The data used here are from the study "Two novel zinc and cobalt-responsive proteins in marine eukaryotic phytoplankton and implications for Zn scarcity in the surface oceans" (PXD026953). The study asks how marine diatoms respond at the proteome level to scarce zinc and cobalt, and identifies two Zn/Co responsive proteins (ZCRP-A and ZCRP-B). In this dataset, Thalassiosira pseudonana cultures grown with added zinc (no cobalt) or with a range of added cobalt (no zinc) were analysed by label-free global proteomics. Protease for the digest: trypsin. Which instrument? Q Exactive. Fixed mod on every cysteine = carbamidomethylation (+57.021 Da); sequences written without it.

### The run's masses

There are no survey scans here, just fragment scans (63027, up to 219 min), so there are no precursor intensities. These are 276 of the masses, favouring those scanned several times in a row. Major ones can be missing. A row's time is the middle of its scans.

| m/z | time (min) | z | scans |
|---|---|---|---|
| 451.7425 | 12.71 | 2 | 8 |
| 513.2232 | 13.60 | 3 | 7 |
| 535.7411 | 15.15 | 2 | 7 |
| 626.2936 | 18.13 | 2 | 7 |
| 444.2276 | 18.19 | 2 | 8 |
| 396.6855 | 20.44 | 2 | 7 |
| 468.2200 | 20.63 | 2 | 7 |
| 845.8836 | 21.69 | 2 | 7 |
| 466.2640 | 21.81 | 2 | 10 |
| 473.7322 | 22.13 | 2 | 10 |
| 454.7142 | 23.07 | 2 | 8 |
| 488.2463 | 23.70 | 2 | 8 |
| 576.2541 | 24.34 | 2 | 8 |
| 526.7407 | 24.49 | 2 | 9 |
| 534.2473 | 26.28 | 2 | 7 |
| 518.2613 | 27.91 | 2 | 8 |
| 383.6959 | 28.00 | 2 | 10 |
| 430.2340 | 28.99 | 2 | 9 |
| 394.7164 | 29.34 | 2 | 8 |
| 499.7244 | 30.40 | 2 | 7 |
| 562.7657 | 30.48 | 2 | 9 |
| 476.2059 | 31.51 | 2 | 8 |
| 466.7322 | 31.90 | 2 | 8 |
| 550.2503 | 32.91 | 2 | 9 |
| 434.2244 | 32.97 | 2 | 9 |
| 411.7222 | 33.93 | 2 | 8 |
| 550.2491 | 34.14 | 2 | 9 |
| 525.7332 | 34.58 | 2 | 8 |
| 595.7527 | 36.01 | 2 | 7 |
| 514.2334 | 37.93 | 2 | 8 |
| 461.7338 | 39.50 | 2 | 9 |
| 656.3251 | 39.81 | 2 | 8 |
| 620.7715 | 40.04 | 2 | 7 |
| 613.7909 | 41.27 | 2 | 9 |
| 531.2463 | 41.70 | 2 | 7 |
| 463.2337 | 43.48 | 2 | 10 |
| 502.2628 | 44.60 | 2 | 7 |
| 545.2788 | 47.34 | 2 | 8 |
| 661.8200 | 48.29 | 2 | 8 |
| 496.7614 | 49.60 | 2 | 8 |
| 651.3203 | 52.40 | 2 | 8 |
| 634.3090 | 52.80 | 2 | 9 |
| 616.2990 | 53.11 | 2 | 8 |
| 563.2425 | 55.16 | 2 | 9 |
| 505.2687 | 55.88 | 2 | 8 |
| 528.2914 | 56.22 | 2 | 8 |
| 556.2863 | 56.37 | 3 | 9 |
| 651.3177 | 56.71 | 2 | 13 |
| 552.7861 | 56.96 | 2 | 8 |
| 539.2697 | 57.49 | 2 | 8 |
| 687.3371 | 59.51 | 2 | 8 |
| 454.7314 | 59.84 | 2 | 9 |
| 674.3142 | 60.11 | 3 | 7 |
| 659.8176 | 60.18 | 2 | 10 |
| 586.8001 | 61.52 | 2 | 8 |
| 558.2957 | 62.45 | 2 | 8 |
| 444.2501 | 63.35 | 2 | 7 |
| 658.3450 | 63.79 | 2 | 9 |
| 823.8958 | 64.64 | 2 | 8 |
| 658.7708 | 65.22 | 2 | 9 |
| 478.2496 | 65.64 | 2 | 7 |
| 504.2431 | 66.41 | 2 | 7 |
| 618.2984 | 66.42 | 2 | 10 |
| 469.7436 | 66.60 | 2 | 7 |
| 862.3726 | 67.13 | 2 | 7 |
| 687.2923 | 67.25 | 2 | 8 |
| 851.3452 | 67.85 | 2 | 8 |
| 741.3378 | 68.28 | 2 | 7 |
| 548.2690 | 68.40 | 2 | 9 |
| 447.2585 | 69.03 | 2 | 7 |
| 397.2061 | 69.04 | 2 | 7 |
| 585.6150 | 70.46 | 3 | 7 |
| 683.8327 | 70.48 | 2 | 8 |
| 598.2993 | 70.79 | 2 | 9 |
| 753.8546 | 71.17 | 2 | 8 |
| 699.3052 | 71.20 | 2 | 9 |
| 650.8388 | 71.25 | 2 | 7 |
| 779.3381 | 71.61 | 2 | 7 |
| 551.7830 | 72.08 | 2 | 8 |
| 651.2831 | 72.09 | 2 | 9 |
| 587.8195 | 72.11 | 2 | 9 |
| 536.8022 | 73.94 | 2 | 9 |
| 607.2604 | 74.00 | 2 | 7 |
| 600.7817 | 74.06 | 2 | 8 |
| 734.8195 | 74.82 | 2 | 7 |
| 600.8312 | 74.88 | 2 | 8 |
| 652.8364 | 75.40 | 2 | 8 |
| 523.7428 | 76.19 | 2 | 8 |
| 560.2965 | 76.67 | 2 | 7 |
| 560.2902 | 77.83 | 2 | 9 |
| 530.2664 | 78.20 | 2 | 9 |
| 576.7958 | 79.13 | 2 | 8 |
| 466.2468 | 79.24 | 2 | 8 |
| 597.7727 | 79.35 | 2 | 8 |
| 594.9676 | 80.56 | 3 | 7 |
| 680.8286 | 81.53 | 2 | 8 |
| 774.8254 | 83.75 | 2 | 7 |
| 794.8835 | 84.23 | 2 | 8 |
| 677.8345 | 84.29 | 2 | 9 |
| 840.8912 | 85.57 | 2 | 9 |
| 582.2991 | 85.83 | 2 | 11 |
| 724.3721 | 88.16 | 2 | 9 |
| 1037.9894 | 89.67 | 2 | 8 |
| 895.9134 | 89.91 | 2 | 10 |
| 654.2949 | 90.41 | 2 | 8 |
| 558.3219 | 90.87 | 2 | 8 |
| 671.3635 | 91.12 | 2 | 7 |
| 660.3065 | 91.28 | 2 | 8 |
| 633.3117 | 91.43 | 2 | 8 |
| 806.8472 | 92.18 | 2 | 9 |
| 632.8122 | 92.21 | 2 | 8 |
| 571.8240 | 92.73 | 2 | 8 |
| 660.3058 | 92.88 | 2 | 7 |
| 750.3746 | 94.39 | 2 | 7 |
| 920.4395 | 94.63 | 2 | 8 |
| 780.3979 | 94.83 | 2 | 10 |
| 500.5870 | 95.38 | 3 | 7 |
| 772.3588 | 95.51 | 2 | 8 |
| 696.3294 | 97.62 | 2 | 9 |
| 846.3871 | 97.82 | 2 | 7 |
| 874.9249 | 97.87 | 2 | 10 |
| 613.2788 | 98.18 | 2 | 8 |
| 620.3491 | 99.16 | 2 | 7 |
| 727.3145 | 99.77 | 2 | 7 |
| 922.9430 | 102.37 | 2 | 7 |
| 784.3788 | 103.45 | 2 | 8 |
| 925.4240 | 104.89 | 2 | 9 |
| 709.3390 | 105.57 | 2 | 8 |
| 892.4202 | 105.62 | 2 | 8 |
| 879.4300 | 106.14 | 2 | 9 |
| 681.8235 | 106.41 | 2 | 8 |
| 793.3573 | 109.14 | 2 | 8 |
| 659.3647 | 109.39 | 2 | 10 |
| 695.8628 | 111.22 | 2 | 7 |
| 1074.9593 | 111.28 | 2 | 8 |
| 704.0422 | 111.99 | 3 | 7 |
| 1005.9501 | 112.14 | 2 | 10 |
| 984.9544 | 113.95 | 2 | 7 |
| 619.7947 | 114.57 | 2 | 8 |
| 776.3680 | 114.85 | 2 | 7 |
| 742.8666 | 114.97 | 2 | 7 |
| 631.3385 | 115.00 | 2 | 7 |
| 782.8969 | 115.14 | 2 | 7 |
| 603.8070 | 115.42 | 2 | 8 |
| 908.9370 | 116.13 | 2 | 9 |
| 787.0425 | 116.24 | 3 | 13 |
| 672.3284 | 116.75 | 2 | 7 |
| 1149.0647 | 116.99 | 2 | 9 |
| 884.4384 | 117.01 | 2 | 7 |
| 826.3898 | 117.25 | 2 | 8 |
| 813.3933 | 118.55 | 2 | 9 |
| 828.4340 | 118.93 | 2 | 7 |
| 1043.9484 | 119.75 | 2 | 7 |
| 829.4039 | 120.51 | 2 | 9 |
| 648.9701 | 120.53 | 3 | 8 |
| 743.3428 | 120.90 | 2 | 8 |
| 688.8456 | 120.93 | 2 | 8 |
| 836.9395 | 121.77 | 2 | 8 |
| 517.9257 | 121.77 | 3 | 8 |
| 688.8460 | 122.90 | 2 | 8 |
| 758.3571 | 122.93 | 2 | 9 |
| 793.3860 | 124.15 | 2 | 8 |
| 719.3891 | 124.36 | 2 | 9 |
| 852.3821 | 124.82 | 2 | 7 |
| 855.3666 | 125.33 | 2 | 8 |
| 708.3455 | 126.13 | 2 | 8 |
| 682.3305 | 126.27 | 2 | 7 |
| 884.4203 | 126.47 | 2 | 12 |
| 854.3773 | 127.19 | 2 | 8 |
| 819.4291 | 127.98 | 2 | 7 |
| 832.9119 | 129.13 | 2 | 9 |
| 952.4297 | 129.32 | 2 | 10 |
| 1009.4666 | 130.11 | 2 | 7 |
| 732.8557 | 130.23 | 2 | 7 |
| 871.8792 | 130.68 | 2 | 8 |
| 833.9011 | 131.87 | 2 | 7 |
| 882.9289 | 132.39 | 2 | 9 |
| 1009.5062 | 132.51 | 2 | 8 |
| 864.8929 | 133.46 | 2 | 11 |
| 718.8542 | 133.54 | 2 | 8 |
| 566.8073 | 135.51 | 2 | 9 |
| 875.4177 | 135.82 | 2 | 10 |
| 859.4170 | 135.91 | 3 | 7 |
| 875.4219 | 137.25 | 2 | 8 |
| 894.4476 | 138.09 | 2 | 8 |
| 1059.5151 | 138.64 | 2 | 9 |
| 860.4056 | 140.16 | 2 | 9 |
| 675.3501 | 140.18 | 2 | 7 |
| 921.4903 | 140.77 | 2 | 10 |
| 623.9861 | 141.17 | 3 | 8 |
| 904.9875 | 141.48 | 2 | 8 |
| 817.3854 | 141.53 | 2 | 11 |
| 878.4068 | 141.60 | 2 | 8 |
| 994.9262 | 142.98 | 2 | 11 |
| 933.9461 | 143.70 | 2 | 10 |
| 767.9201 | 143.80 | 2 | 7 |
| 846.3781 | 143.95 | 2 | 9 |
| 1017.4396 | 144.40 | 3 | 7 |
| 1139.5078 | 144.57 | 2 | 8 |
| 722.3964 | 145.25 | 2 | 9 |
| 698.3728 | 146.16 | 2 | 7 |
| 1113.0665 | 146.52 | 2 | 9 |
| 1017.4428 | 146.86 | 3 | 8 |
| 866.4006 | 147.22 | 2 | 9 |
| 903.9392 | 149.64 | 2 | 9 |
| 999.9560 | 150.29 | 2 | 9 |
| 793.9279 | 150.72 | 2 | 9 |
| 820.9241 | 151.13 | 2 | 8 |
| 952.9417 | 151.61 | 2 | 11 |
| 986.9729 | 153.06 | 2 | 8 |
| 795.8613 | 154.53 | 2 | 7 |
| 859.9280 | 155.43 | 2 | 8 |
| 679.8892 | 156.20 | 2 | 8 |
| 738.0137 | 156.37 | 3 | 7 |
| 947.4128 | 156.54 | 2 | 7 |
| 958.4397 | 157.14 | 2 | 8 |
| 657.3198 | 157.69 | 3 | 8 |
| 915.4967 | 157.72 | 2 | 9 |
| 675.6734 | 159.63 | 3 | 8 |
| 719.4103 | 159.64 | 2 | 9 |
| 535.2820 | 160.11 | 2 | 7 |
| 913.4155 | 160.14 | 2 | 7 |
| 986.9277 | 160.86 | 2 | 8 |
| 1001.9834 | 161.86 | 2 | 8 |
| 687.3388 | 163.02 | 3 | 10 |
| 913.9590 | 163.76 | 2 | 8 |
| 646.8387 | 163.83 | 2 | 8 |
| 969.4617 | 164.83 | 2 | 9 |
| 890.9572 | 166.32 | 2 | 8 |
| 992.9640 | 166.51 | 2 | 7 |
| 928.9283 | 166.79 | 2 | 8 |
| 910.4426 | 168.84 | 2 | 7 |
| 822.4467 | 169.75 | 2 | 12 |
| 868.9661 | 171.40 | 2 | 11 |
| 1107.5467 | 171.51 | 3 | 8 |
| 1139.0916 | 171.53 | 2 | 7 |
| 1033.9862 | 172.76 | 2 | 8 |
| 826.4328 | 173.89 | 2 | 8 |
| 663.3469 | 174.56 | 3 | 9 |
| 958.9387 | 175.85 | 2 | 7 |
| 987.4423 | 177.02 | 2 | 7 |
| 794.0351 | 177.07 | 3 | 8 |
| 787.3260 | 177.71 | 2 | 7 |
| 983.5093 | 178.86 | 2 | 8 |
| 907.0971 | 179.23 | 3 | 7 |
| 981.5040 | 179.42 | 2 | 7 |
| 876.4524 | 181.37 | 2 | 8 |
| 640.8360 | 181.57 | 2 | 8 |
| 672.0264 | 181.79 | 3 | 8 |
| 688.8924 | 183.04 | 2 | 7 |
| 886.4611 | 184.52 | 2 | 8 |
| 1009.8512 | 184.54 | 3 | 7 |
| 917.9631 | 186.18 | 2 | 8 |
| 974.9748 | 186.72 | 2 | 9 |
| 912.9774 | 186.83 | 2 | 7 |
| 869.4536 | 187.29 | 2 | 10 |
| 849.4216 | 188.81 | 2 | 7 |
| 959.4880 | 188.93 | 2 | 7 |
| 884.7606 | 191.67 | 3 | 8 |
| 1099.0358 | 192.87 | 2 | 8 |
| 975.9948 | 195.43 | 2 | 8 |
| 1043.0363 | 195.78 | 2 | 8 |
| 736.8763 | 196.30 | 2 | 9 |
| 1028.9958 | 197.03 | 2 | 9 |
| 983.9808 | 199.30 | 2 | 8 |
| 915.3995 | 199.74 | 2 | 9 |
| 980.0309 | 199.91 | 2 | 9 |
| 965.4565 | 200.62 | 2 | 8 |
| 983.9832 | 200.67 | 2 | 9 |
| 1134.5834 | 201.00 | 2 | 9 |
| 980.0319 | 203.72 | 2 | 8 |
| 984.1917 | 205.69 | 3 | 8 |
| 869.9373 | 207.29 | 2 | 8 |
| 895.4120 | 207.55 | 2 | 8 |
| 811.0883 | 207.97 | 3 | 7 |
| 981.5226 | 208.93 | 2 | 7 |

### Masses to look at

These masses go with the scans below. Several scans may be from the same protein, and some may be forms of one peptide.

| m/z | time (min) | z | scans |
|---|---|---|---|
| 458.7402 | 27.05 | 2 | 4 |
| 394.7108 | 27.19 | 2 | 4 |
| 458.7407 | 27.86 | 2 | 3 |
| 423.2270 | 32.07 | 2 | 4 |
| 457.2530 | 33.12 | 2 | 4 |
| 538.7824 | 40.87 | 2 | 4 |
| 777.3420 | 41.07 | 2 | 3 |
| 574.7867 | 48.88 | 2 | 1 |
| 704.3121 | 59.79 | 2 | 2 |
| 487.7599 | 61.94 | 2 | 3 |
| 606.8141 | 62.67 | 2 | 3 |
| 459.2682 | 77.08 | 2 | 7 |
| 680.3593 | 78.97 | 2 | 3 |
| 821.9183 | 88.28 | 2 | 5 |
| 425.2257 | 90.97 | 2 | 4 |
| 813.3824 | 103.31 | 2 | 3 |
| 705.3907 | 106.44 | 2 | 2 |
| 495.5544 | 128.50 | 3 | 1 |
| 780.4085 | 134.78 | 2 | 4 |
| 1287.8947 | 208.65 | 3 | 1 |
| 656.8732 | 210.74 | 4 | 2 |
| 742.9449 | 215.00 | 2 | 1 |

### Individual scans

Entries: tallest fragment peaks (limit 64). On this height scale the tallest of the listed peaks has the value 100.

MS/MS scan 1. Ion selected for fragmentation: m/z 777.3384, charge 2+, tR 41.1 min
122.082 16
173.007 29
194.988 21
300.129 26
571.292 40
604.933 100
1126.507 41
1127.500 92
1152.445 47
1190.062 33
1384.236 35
Proposed peptide: QGGGQPPMDDPNQGR - 60%
Protein: Uncharacterized protein (THAPSDRAFT_4225, B8C199, Thalassiosira pseudonana), if the peptide is right
Interpreted peaks: 1126.507 = y10, 571.292 = y5, 300.129 = b4

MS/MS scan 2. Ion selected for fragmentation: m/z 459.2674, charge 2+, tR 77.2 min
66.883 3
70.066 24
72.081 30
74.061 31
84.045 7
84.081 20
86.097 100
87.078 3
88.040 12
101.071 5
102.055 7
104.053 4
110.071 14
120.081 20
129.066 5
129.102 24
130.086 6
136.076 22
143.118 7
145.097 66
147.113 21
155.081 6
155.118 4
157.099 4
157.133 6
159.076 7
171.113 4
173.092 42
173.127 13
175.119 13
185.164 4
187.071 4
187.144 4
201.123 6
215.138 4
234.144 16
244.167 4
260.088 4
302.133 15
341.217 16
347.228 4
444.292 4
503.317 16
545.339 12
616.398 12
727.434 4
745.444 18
Proposed peptide: TAELGVLSK - 99%
Protein: Uncharacterized protein (THAPSDRAFT_1953, B8BSE1, Thalassiosira pseudonana)
Interpreted peaks: 86.097 = L/I immonium, 145.097 = a2, 173.092 = b2, 74.061 = a1, 72.081 = V immonium, 129.102 = y1-H2O, 147.113 = y1, 84.081 = K-NH3 immonium, 745.444 = y7, 503.317 = y5, 234.144 = y2, 302.133 = b3, 173.127 = int. LS-CO, 616.398 = y6, 84.045 = E-H2O immonium, 143.118 = int. LG-CO, 102.055 = E immonium, 130.086 = y1-NH3, 155.081 = b2-H2O, 201.123 = int. LS, 215.138 = y4-NH3 2+, 347.228 = y3, 171.113 = int. LG, 727.434 = y7-H2O

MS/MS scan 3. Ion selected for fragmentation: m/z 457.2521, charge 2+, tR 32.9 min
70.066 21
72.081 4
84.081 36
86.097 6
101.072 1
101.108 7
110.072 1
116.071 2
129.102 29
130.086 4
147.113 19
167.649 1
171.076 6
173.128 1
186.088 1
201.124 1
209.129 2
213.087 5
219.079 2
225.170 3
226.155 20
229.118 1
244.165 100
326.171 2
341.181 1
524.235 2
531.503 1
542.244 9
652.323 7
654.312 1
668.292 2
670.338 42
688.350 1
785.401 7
Proposed peptide: KPDLTDPK - 98%
Protein: Cytochrome b6-f complex subunit 4 (petD, A0T0T7, Thalassiosira pseudonana)
Interpreted peaks: 244.165 = y2, 670.338 = b6, 84.081 = K-NH3 immonium, 129.102 = y1-H2O, 70.066 = P immonium, 226.155 = b2, 147.113 = y1, 542.244 = int. PDLTD, 652.323 = b6-H2O, 785.401 = y7, 101.108 = a1, 86.097 = L/I immonium, 213.087 = int. PD, 130.086 = y1-NH3, 326.171 = int. PDL, 209.129 = b2-NH3, 341.181 = b3, 688.350 = y6, 229.118 = int. DL, 201.124 = int. DL-CO

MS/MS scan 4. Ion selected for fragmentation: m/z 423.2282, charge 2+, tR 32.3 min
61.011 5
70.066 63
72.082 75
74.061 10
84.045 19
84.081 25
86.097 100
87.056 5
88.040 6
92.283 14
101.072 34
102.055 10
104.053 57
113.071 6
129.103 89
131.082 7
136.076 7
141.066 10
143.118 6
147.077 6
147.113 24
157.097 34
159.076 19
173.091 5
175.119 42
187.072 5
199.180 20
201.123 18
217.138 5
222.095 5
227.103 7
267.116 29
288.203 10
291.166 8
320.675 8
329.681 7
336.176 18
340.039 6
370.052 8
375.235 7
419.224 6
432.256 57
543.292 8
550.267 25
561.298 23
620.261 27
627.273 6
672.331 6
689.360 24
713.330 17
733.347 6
Proposed peptide: GVQEGSIR - 99%
Protein: Ubiquitin-like domain-containing protein (THAPSDRAFT_33780, B8BZG8, Thalassiosira pseudonana)
Interpreted peaks: 86.097 = L/I immonium, 129.103 = a2, 72.082 = V immonium, 432.256 = y4, 175.119 = y1, 101.072 = Q immonium, 157.097 = b2, 689.360 = y6, 561.298 = y5, 159.076 = int. EG-CO, 84.045 = E-H2O immonium, 336.176 = y6-H2O 2+, 201.123 = int. SI, 102.055 = E immonium, 288.203 = y2, 543.292 = y5-H2O, 375.235 = y3, 672.331 = y6-NH3, 187.072 = int. EG

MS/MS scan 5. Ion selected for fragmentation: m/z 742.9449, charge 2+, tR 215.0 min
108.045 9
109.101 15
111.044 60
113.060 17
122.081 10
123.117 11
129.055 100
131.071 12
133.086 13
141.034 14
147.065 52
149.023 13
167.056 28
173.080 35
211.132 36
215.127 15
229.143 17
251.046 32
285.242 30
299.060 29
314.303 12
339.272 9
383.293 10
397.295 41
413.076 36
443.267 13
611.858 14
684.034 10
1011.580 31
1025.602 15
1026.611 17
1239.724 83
Proposed peptide: unidentified

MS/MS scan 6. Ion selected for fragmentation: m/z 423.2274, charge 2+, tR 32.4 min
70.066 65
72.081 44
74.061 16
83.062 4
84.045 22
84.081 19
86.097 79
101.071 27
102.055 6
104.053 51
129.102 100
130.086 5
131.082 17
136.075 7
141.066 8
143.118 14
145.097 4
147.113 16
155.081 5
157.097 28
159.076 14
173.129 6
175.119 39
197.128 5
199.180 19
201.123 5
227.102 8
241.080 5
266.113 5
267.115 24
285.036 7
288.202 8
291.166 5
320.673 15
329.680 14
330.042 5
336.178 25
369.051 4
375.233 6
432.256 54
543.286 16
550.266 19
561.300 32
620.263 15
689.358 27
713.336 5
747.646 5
Same precursor as scan 4 and at about the same time. Recurring here: scan 4's b2, y1, y2, y3, y4, y5 and y6.
Proposed peptide: GVQEGSIR - 99%
Protein: Ubiquitin-like domain-containing protein (THAPSDRAFT_33780, B8BZG8, Thalassiosira pseudonana)
Interpreted peaks: 129.102 = a2, 86.097 = L/I immonium, 432.256 = y4, 72.081 = V immonium, 175.119 = y1, 561.300 = y5, 157.097 = b2, 101.071 = Q immonium, 689.358 = y6, 336.178 = y6-H2O 2+, 84.045 = E-H2O immonium, 543.286 = y5-H2O, 288.202 = y2, 375.233 = y3, 173.129 = int. SI-CO, 102.055 = E immonium, 201.123 = int. SI

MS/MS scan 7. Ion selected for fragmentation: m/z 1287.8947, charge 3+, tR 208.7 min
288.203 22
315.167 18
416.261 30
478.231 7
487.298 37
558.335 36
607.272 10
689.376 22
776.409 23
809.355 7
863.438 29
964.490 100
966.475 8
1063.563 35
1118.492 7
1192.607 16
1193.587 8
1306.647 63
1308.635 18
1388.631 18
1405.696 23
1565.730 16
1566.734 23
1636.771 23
Proposed peptide: SNLYEYGQYNGVADASDCAEACVNEVTSSM(ox)AAQLR via the M+2 peak - 80%; else SNLYEYGQYN(deam)GVADASDCAEACVNEVTSSM(ox)AAQLR via the M+1 peak - 5%
Either deamidation, or the instrument picked a heavier isotope.
Protein: WSC domain-containing protein (THAPSDRAFT_23684, B8C6H5, Thalassiosira pseudonana)
Interpreted peaks (first sequence): 487.298 = y4, 558.335 = y5, 416.261 = y3, 288.203 = y2, 315.167 = b3, 607.272 = b5, 478.231 = b4

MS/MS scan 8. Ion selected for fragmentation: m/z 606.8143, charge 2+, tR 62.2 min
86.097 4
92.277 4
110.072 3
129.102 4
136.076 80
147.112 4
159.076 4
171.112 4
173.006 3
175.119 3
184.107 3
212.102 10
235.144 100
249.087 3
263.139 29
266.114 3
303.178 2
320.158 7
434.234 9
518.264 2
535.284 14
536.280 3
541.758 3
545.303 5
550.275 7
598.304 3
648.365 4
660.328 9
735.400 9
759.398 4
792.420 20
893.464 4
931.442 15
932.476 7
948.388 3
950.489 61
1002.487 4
Proposed peptide: YVGTGSITGTTR - 99%
Protein: WSC domain-containing protein (THAPSDRAFT_23684, B8C6H5, Thalassiosira pseudonana)
Interpreted peaks: 235.144 = a2, 136.076 = Y immonium, 950.489 = y10, 263.139 = b2, 792.420 = y8, 535.284 = y5, 660.328 = b7-H2O, 434.234 = y4, 735.400 = y7, 932.476 = y10-H2O, 320.158 = b3, 86.097 = L/I immonium, 648.365 = y6, 893.464 = y9, 159.076 = int. GT, 175.119 = y1, 598.304 = prec-NH3 2+, 518.264 = y5-NH3

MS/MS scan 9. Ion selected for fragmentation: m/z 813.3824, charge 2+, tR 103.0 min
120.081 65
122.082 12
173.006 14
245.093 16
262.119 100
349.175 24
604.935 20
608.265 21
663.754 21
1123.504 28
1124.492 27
Proposed peptide: FNLQNSNSLCVDSK - 90%
Protein: WSC domain-containing protein (THAPSDRAFT_23684, B8C6H5, Thalassiosira pseudonana)
Interpreted peaks: 262.119 = b2, 120.081 = F immonium, 1123.504 = y10, 349.175 = y3, 608.265 = y5, 245.093 = b2-NH3

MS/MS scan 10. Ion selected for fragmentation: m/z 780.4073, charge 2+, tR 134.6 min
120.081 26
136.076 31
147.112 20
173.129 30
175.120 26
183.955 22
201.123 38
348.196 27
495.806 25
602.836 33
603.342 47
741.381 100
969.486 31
Proposed peptide: TVFLEDLPPEEAAK via the M+1 peak - 90%
Protein: Ubiquitin carboxyl-terminal hydrolase (THAPSDRAFT_39802, B8BX32, Thalassiosira pseudonana)
Interpreted peaks: 741.381 = y7, 201.123 = b2, 969.486 = y9, 173.129 = a2, 348.196 = b3, 120.081 = F immonium, 147.112 = y1

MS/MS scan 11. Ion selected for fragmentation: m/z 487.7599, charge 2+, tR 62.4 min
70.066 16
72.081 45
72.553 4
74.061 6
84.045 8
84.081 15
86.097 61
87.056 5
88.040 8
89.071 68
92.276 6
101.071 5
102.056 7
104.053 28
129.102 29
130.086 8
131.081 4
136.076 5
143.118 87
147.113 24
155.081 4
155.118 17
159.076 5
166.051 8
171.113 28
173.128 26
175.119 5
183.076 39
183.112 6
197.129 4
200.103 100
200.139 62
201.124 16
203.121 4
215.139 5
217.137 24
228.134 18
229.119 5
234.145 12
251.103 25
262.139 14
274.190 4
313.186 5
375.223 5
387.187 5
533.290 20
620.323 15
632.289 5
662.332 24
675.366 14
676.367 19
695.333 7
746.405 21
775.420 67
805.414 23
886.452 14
Proposed peptide: AQLESALDK - 99%
Protein: Uncharacterized protein (THAPSDRAFT_10417, B8LCK9, Thalassiosira pseudonana)
Interpreted peaks: 200.103 = b2, 775.420 = y7, 86.097 = L/I immonium, 183.076 = b2-NH3, 129.102 = y1-H2O, 662.332 = y6, 147.113 = y1, 533.290 = y5, 84.081 = K-NH3 immonium, 262.139 = y2, 886.452 = y8-NH3, 88.040 = D immonium, 84.045 = E-H2O immonium, 130.086 = y1-NH3, 102.056 = E immonium, 375.223 = y3, 387.187 = int. SALD, 101.071 = Q immonium, 313.186 = b3

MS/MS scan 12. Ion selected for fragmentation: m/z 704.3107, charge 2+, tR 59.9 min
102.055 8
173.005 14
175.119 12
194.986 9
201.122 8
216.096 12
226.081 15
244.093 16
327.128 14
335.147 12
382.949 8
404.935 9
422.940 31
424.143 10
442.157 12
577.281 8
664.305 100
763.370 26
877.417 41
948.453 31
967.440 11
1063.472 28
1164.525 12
Proposed peptide: ENTDANVSEICR - 99%
Protein: DUF305 domain-containing protein (THAPSDRAFT_bd1757, B8LE04, Thalassiosira pseudonana)
Interpreted peaks: 664.305 = y5, 877.417 = y7, 948.453 = y8, 1063.472 = y9, 763.370 = y6, 244.093 = b2, 226.081 = b2-H2O, 327.128 = b3-H2O, 216.096 = a2, 442.157 = b4-H2O, 175.119 = y1, 1164.525 = y10, 335.147 = y2, 102.055 = a1, 577.281 = y4

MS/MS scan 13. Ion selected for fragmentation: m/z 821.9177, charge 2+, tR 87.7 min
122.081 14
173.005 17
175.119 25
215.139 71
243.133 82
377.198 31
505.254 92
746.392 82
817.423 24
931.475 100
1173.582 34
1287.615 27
Proposed peptide: EIINNQNAQIQAMR - 99%
Protein: DUF305 domain-containing protein (THAPSDRAFT_bd1757, B8LE04, Thalassiosira pseudonana)
Interpreted peaks: 931.475 = y8, 505.254 = y4, 243.133 = b2, 746.392 = y6, 215.139 = a2, 1173.582 = y10, 377.198 = y3, 1287.615 = y11, 175.119 = y1, 817.423 = y7

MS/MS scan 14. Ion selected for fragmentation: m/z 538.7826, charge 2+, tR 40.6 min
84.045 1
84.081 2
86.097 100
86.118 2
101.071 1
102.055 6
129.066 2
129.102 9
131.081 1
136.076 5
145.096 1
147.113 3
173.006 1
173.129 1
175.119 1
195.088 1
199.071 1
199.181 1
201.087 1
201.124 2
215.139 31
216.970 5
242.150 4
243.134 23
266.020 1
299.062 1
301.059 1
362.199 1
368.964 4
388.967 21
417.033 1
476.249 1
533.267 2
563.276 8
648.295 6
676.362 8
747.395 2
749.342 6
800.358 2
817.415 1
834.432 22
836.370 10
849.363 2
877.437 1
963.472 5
Proposed peptide: IESALSNTNK - 99%
Protein: Uncharacterized protein (THAPSDRAFT_10417, B8LCK9, Thalassiosira pseudonana)
Interpreted peaks: 86.097 = L/I immonium, 215.139 = a2, 243.134 = b2, 834.432 = y8, 129.102 = y1-H2O, 676.362 = y6, 563.276 = y5, 102.055 = E immonium, 963.472 = y9, 147.113 = y1, 747.395 = y7, 201.124 = int. LS, 84.081 = K-NH3 immonium, 817.415 = y8-NH3, 362.199 = y3, 84.045 = E-H2O immonium, 476.249 = y4, 173.129 = int. LS-CO

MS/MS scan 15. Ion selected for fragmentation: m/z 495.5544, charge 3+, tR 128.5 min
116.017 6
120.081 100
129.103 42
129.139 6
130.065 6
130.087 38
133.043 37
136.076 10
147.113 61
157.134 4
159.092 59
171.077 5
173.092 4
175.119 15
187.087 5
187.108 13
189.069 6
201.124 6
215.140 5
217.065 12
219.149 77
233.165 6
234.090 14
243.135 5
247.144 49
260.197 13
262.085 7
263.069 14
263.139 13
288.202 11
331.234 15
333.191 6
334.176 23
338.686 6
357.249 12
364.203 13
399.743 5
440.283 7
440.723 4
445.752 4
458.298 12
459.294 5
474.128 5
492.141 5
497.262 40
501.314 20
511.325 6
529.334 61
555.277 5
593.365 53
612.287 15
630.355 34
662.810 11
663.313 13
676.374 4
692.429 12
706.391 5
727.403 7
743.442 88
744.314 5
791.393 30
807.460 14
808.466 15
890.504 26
Proposed peptide: CTDDLRDEFWK - 99%
Protein: Uncharacterized protein (THAPSDRAFT_24760, B8CBZ6, Thalassiosira pseudonana)
Interpreted peaks: 120.081 = F immonium, 147.113 = y1, 159.092 = W immonium, 129.103 = y1-H2O, 497.262 = y7 2+, 130.087 = y1-NH3, 133.043 = a1, 612.287 = y9 2+, 234.090 = a2, 663.313 = y10 2+ M+1, 662.810 = y10 2+, 262.085 = b2, 333.191 = y2, 492.141 = b4, 474.128 = b4-H2O, 440.723 = y6 2+

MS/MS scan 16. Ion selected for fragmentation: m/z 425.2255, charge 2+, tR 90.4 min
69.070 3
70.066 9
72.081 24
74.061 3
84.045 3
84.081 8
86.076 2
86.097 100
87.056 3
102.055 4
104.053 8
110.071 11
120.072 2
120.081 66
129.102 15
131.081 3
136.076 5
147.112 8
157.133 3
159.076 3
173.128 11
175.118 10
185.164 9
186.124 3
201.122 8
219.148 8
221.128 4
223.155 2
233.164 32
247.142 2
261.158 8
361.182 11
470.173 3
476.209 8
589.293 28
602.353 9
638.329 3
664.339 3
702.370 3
Proposed peptide: FLLDGER - 98%
Protein: Ubiquitin-like domain-containing protein (THAPSDRAFT_33780, B8BZG8, Thalassiosira pseudonana)
Interpreted peaks: 86.097 = L/I immonium, 120.081 = F immonium, 233.164 = a2, 589.293 = y5, 361.182 = y3, 175.118 = y1, 261.158 = b2, 476.209 = y4, 102.055 = E immonium, 84.045 = E-H2O immonium, 702.370 = y6

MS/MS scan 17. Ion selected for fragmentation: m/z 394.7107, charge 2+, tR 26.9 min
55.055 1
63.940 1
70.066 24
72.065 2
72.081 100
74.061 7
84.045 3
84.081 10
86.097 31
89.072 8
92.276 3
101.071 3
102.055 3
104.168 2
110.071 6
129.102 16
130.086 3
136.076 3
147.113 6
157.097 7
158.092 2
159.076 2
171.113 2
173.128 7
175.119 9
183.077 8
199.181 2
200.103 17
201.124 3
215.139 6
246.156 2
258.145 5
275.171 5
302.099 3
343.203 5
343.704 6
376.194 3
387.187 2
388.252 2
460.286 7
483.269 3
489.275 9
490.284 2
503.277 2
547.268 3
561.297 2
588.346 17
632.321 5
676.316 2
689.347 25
Proposed peptide: VGEDIQK - 98%
Protein: RL12, ribosomal protein 11 60S large ribosomal subunit (RL12, B8BTS3, Thalassiosira pseudonana)
Interpreted peaks: 72.081 = V immonium, 86.097 = L/I immonium, 689.347 = y6, 129.102 = a2, 84.081 = K-NH3 immonium, 157.097 = b2, 147.113 = y1, 632.321 = y5, 275.171 = y2, 258.145 = a3, 84.045 = E-H2O immonium, 101.071 = Q immonium, 130.086 = y1-NH3, 102.055 = E immonium, 302.099 = int. GED, 503.277 = y4, 388.252 = y3

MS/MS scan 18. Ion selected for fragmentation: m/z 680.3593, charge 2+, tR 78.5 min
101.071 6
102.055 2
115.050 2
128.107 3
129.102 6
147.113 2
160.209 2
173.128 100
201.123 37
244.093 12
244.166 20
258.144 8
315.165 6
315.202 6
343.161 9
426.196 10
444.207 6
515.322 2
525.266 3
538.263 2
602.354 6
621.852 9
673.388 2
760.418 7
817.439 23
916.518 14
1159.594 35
Proposed peptide: TVGGEVGSASSLAPK - 99%
Protein: RL12, ribosomal protein 11 60S large ribosomal subunit (RL12, B8BTS3, Thalassiosira pseudonana)
Interpreted peaks: 173.128 = a2, 201.123 = b2, 1159.594 = y13, 817.439 = y9, 244.166 = y2, 916.518 = y10, 244.093 = int. GGE, 426.196 = b5-H2O, 343.161 = int. VGGE, 258.144 = b3, 760.418 = y8, 602.354 = y6, 444.207 = b5, 315.165 = b4, 315.202 = y3, 129.102 = y1-H2O, 525.266 = b6-H2O, 102.055 = E immonium, 515.322 = y5, 673.388 = y7, 147.113 = y1, 115.050 = int. GG

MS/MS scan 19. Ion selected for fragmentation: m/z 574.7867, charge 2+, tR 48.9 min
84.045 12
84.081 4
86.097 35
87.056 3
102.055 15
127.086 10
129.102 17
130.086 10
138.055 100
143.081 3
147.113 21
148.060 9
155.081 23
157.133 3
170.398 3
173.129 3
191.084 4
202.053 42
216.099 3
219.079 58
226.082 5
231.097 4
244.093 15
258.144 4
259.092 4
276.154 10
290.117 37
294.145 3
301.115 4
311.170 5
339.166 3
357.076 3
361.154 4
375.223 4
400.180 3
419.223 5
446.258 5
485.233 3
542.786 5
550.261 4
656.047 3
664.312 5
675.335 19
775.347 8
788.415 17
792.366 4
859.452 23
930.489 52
Proposed peptide: AM(ox)AAINDAVEK - 99%
Protein: Uncharacterized protein (THAPSDRAFT_10417, B8LCK9, Thalassiosira pseudonana)
Interpreted peaks: 219.079 = b2, 930.489 = y9, 290.117 = b3, 86.097 = L/I immonium, 155.081 = b2-CH4SO, 859.452 = y8, 147.113 = y1, 675.335 = y6, 129.102 = y1-H2O, 788.415 = y7, 102.055 = E immonium, 84.045 = E-H2O immonium, 276.154 = y2, 130.086 = y1-NH3, 446.258 = y4, 542.786 = prec-CH4SO 2+, 84.081 = K-NH3 immonium, 258.144 = y2-H2O, 361.154 = b4, 375.223 = y3, 191.084 = a2, 301.115 = int. NDA, 143.081 = int. AA, 400.180 = int. NDAV, 87.056 = N immonium

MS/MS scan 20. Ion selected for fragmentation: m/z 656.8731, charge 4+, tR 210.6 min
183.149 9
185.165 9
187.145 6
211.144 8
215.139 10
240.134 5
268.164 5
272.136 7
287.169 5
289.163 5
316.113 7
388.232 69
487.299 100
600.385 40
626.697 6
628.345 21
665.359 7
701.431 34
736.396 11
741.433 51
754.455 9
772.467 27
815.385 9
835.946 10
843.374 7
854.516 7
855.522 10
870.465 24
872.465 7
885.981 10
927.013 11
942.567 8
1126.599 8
Proposed peptide: no confident match

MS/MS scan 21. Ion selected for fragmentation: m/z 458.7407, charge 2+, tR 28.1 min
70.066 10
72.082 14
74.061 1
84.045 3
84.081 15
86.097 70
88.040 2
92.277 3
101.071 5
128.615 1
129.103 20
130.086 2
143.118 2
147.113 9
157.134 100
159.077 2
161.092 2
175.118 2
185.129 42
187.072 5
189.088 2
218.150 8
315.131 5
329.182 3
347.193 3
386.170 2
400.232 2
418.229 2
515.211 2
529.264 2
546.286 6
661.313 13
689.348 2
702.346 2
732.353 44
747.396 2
Proposed peptide: ALADQAEAK - 99%
Protein: Ribosomal protein L19 (RL19, B8BVM9, Thalassiosira pseudonana)
Interpreted peaks: 157.134 = a2, 86.097 = L/I immonium, 732.353 = y7, 185.129 = b2, 129.103 = y1-H2O, 84.081 = K-NH3 immonium, 661.313 = y6, 147.113 = y1, 218.150 = y2, 546.286 = y5, 187.072 = int. AD, 315.131 = int. ADQ, 101.071 = Q immonium, 329.182 = y3-H2O, 84.045 = E-H2O immonium, 347.193 = y3, 386.170 = int. ADQA, 159.077 = int. AD-CO, 130.086 = y1-NH3, 529.264 = y5-NH3, 418.229 = y4, 88.040 = D immonium

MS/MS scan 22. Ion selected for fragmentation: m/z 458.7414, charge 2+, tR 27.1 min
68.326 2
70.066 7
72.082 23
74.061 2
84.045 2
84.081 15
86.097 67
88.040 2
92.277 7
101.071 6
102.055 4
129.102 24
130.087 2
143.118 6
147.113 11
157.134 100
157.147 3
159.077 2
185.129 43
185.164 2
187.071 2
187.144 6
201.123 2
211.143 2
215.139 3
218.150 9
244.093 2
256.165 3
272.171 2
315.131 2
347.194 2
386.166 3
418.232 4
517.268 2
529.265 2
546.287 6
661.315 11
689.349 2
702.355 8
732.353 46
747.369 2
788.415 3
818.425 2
Same precursor as scan 21. Shared peaks include scan 21's b2, y1, y2, y3, y4, y5, y6 and y7.
Proposed peptide: ALADQAEAK - 99%
Protein: Ribosomal protein L19 (RL19, B8BVM9, Thalassiosira pseudonana)
Interpreted peaks: 157.134 = a2, 86.097 = L/I immonium, 732.353 = y7, 185.129 = b2, 129.102 = y1-H2O, 84.081 = K-NH3 immonium, 661.315 = y6, 147.113 = y1, 218.150 = y2, 546.287 = y5, 101.071 = Q immonium, 102.055 = E immonium, 418.232 = y4, 386.166 = int. ADQA, 256.165 = b3, 529.265 = y5-NH3, 88.040 = D immonium, 159.077 = int. AD-CO, 187.071 = int. AD, 347.194 = y3, 315.131 = int. ADQ, 130.087 = y1-NH3, 244.093 = int. DQ, 201.123 = y2-NH3, 84.045 = E-H2O immonium

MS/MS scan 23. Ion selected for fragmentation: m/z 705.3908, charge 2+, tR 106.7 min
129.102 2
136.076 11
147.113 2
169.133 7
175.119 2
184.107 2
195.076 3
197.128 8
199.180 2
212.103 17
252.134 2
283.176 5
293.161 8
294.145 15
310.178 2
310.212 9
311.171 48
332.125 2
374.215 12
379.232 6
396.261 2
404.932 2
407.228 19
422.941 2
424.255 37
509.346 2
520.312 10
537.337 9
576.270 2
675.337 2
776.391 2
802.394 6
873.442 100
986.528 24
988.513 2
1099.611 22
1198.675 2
Proposed peptide: PNVLLLHYADVR - 60%
Protein: Sulfotransferase domain-containing protein (THAPSDRAFT_261711, B8BX85, Thalassiosira pseudonana), if the peptide is right
Interpreted peaks: 873.442 = y7, 311.171 = b3, 424.255 = b4, 986.528 = y8, 1099.611 = y9, 407.228 = b4-NH3, 212.103 = b2, 294.145 = b3-NH3, 136.076 = Y immonium, 520.312 = b5-NH3, 537.337 = b5, 293.161 = b3-H2O, 283.176 = a3, 195.076 = b2-NH3, 396.261 = a4, 184.107 = a2, 175.119 = y1, 509.346 = a5, 1198.675 = y10

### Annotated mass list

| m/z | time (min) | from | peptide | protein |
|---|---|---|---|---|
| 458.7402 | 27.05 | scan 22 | ALADQAEAK | RL19 |
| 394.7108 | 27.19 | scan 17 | VGEDIQK | RL12 |
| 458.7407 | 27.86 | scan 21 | ALADQAEAK | RL19 |
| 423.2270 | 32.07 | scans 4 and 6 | GVQEGSIR | Ubiquitin-like domain-containing protein (B8BZG8) |
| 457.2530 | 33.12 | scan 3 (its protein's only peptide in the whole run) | KPDLTDPK | petD (rests on one peptide) |
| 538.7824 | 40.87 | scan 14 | IESALSNTNK | Uncharacterized protein (B8LCK9) |
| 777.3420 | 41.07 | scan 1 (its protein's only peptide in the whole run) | QGGGQPPMDDPNQGR (uncertain) | Uncharacterized protein (B8C199), if the peptide is right (rests on one peptide) |
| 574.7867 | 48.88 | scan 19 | AM(ox)AAINDAVEK | Uncharacterized protein (B8LCK9) |
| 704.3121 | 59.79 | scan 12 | ENTDANVSEICR | DUF305 domain-containing protein (B8LE04) |
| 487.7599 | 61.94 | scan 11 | AQLESALDK | Uncharacterized protein (B8LCK9) |
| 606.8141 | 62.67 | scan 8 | YVGTGSITGTTR | WSC domain-containing protein (B8C6H5) |
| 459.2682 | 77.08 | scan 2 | TAELGVLSK | Uncharacterized protein (B8BSE1) |
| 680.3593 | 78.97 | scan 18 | TVGGEVGSASSLAPK | RL12 |
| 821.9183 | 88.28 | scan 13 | EIINNQNAQIQAMR | DUF305 domain-containing protein (B8LE04) |
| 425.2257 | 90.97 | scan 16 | FLLDGER | Ubiquitin-like domain-containing protein (B8BZG8) |
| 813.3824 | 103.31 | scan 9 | FNLQNSNSLCVDSK | WSC domain-containing protein (B8C6H5) |
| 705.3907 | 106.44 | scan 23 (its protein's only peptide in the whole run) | PNVLLLHYADVR (uncertain) | Sulfotransferase domain-containing protein (B8BX85), if the peptide is right (rests on one peptide) |
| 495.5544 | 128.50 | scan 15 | CTDDLRDEFWK | Uncharacterized protein (B8CBZ6) |
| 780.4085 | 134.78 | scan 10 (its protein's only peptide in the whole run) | TVFLEDLPPEEAAK via the M+1 peak | Ubiquitin carboxyl-terminal hydrolase (B8BX32) (rests on one peptide) |
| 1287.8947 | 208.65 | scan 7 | SNLYEYGQYNGVADASDCAEACVNEVTSSM(ox)AAQLR via the M+2 peak (uncertain) | WSC domain-containing protein (B8C6H5) |
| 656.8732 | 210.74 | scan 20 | no label | - |
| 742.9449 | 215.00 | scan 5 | no label | - |

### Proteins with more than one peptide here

- Scans 4, 6 and 16: 2 peptides of Ubiquitin-like domain-containing protein (THAPSDRAFT_33780, B8BZG8, Thalassiosira pseudonana). These scans cover residues 28-42 of its 71 residues.
- Scans 7, 8 and 9: 3 peptides of WSC domain-containing protein (THAPSDRAFT_23684, B8C6H5, Thalassiosira pseudonana). These scans cover residues 54-102 and 139-150 of its 176 residues.
- Scans 11, 14 and 19: 3 peptides of Uncharacterized protein (THAPSDRAFT_10417, B8LCK9, Thalassiosira pseudonana). These scans cover residues 127-135, 150-159 and 205-215 of its 219 residues.
- Scans 12 and 13: 2 peptides of DUF305 domain-containing protein (THAPSDRAFT_bd1757, B8LE04, Thalassiosira pseudonana). These scans cover residues 24-35 and 359-372 of its 430 residues.
- Scans 17 and 18: 2 peptides of RL12, ribosomal protein 11 60S large ribosomal subunit (RL12, B8BTS3, Thalassiosira pseudonana). These scans cover residues 16-30 and 41-47 of its 164 residues.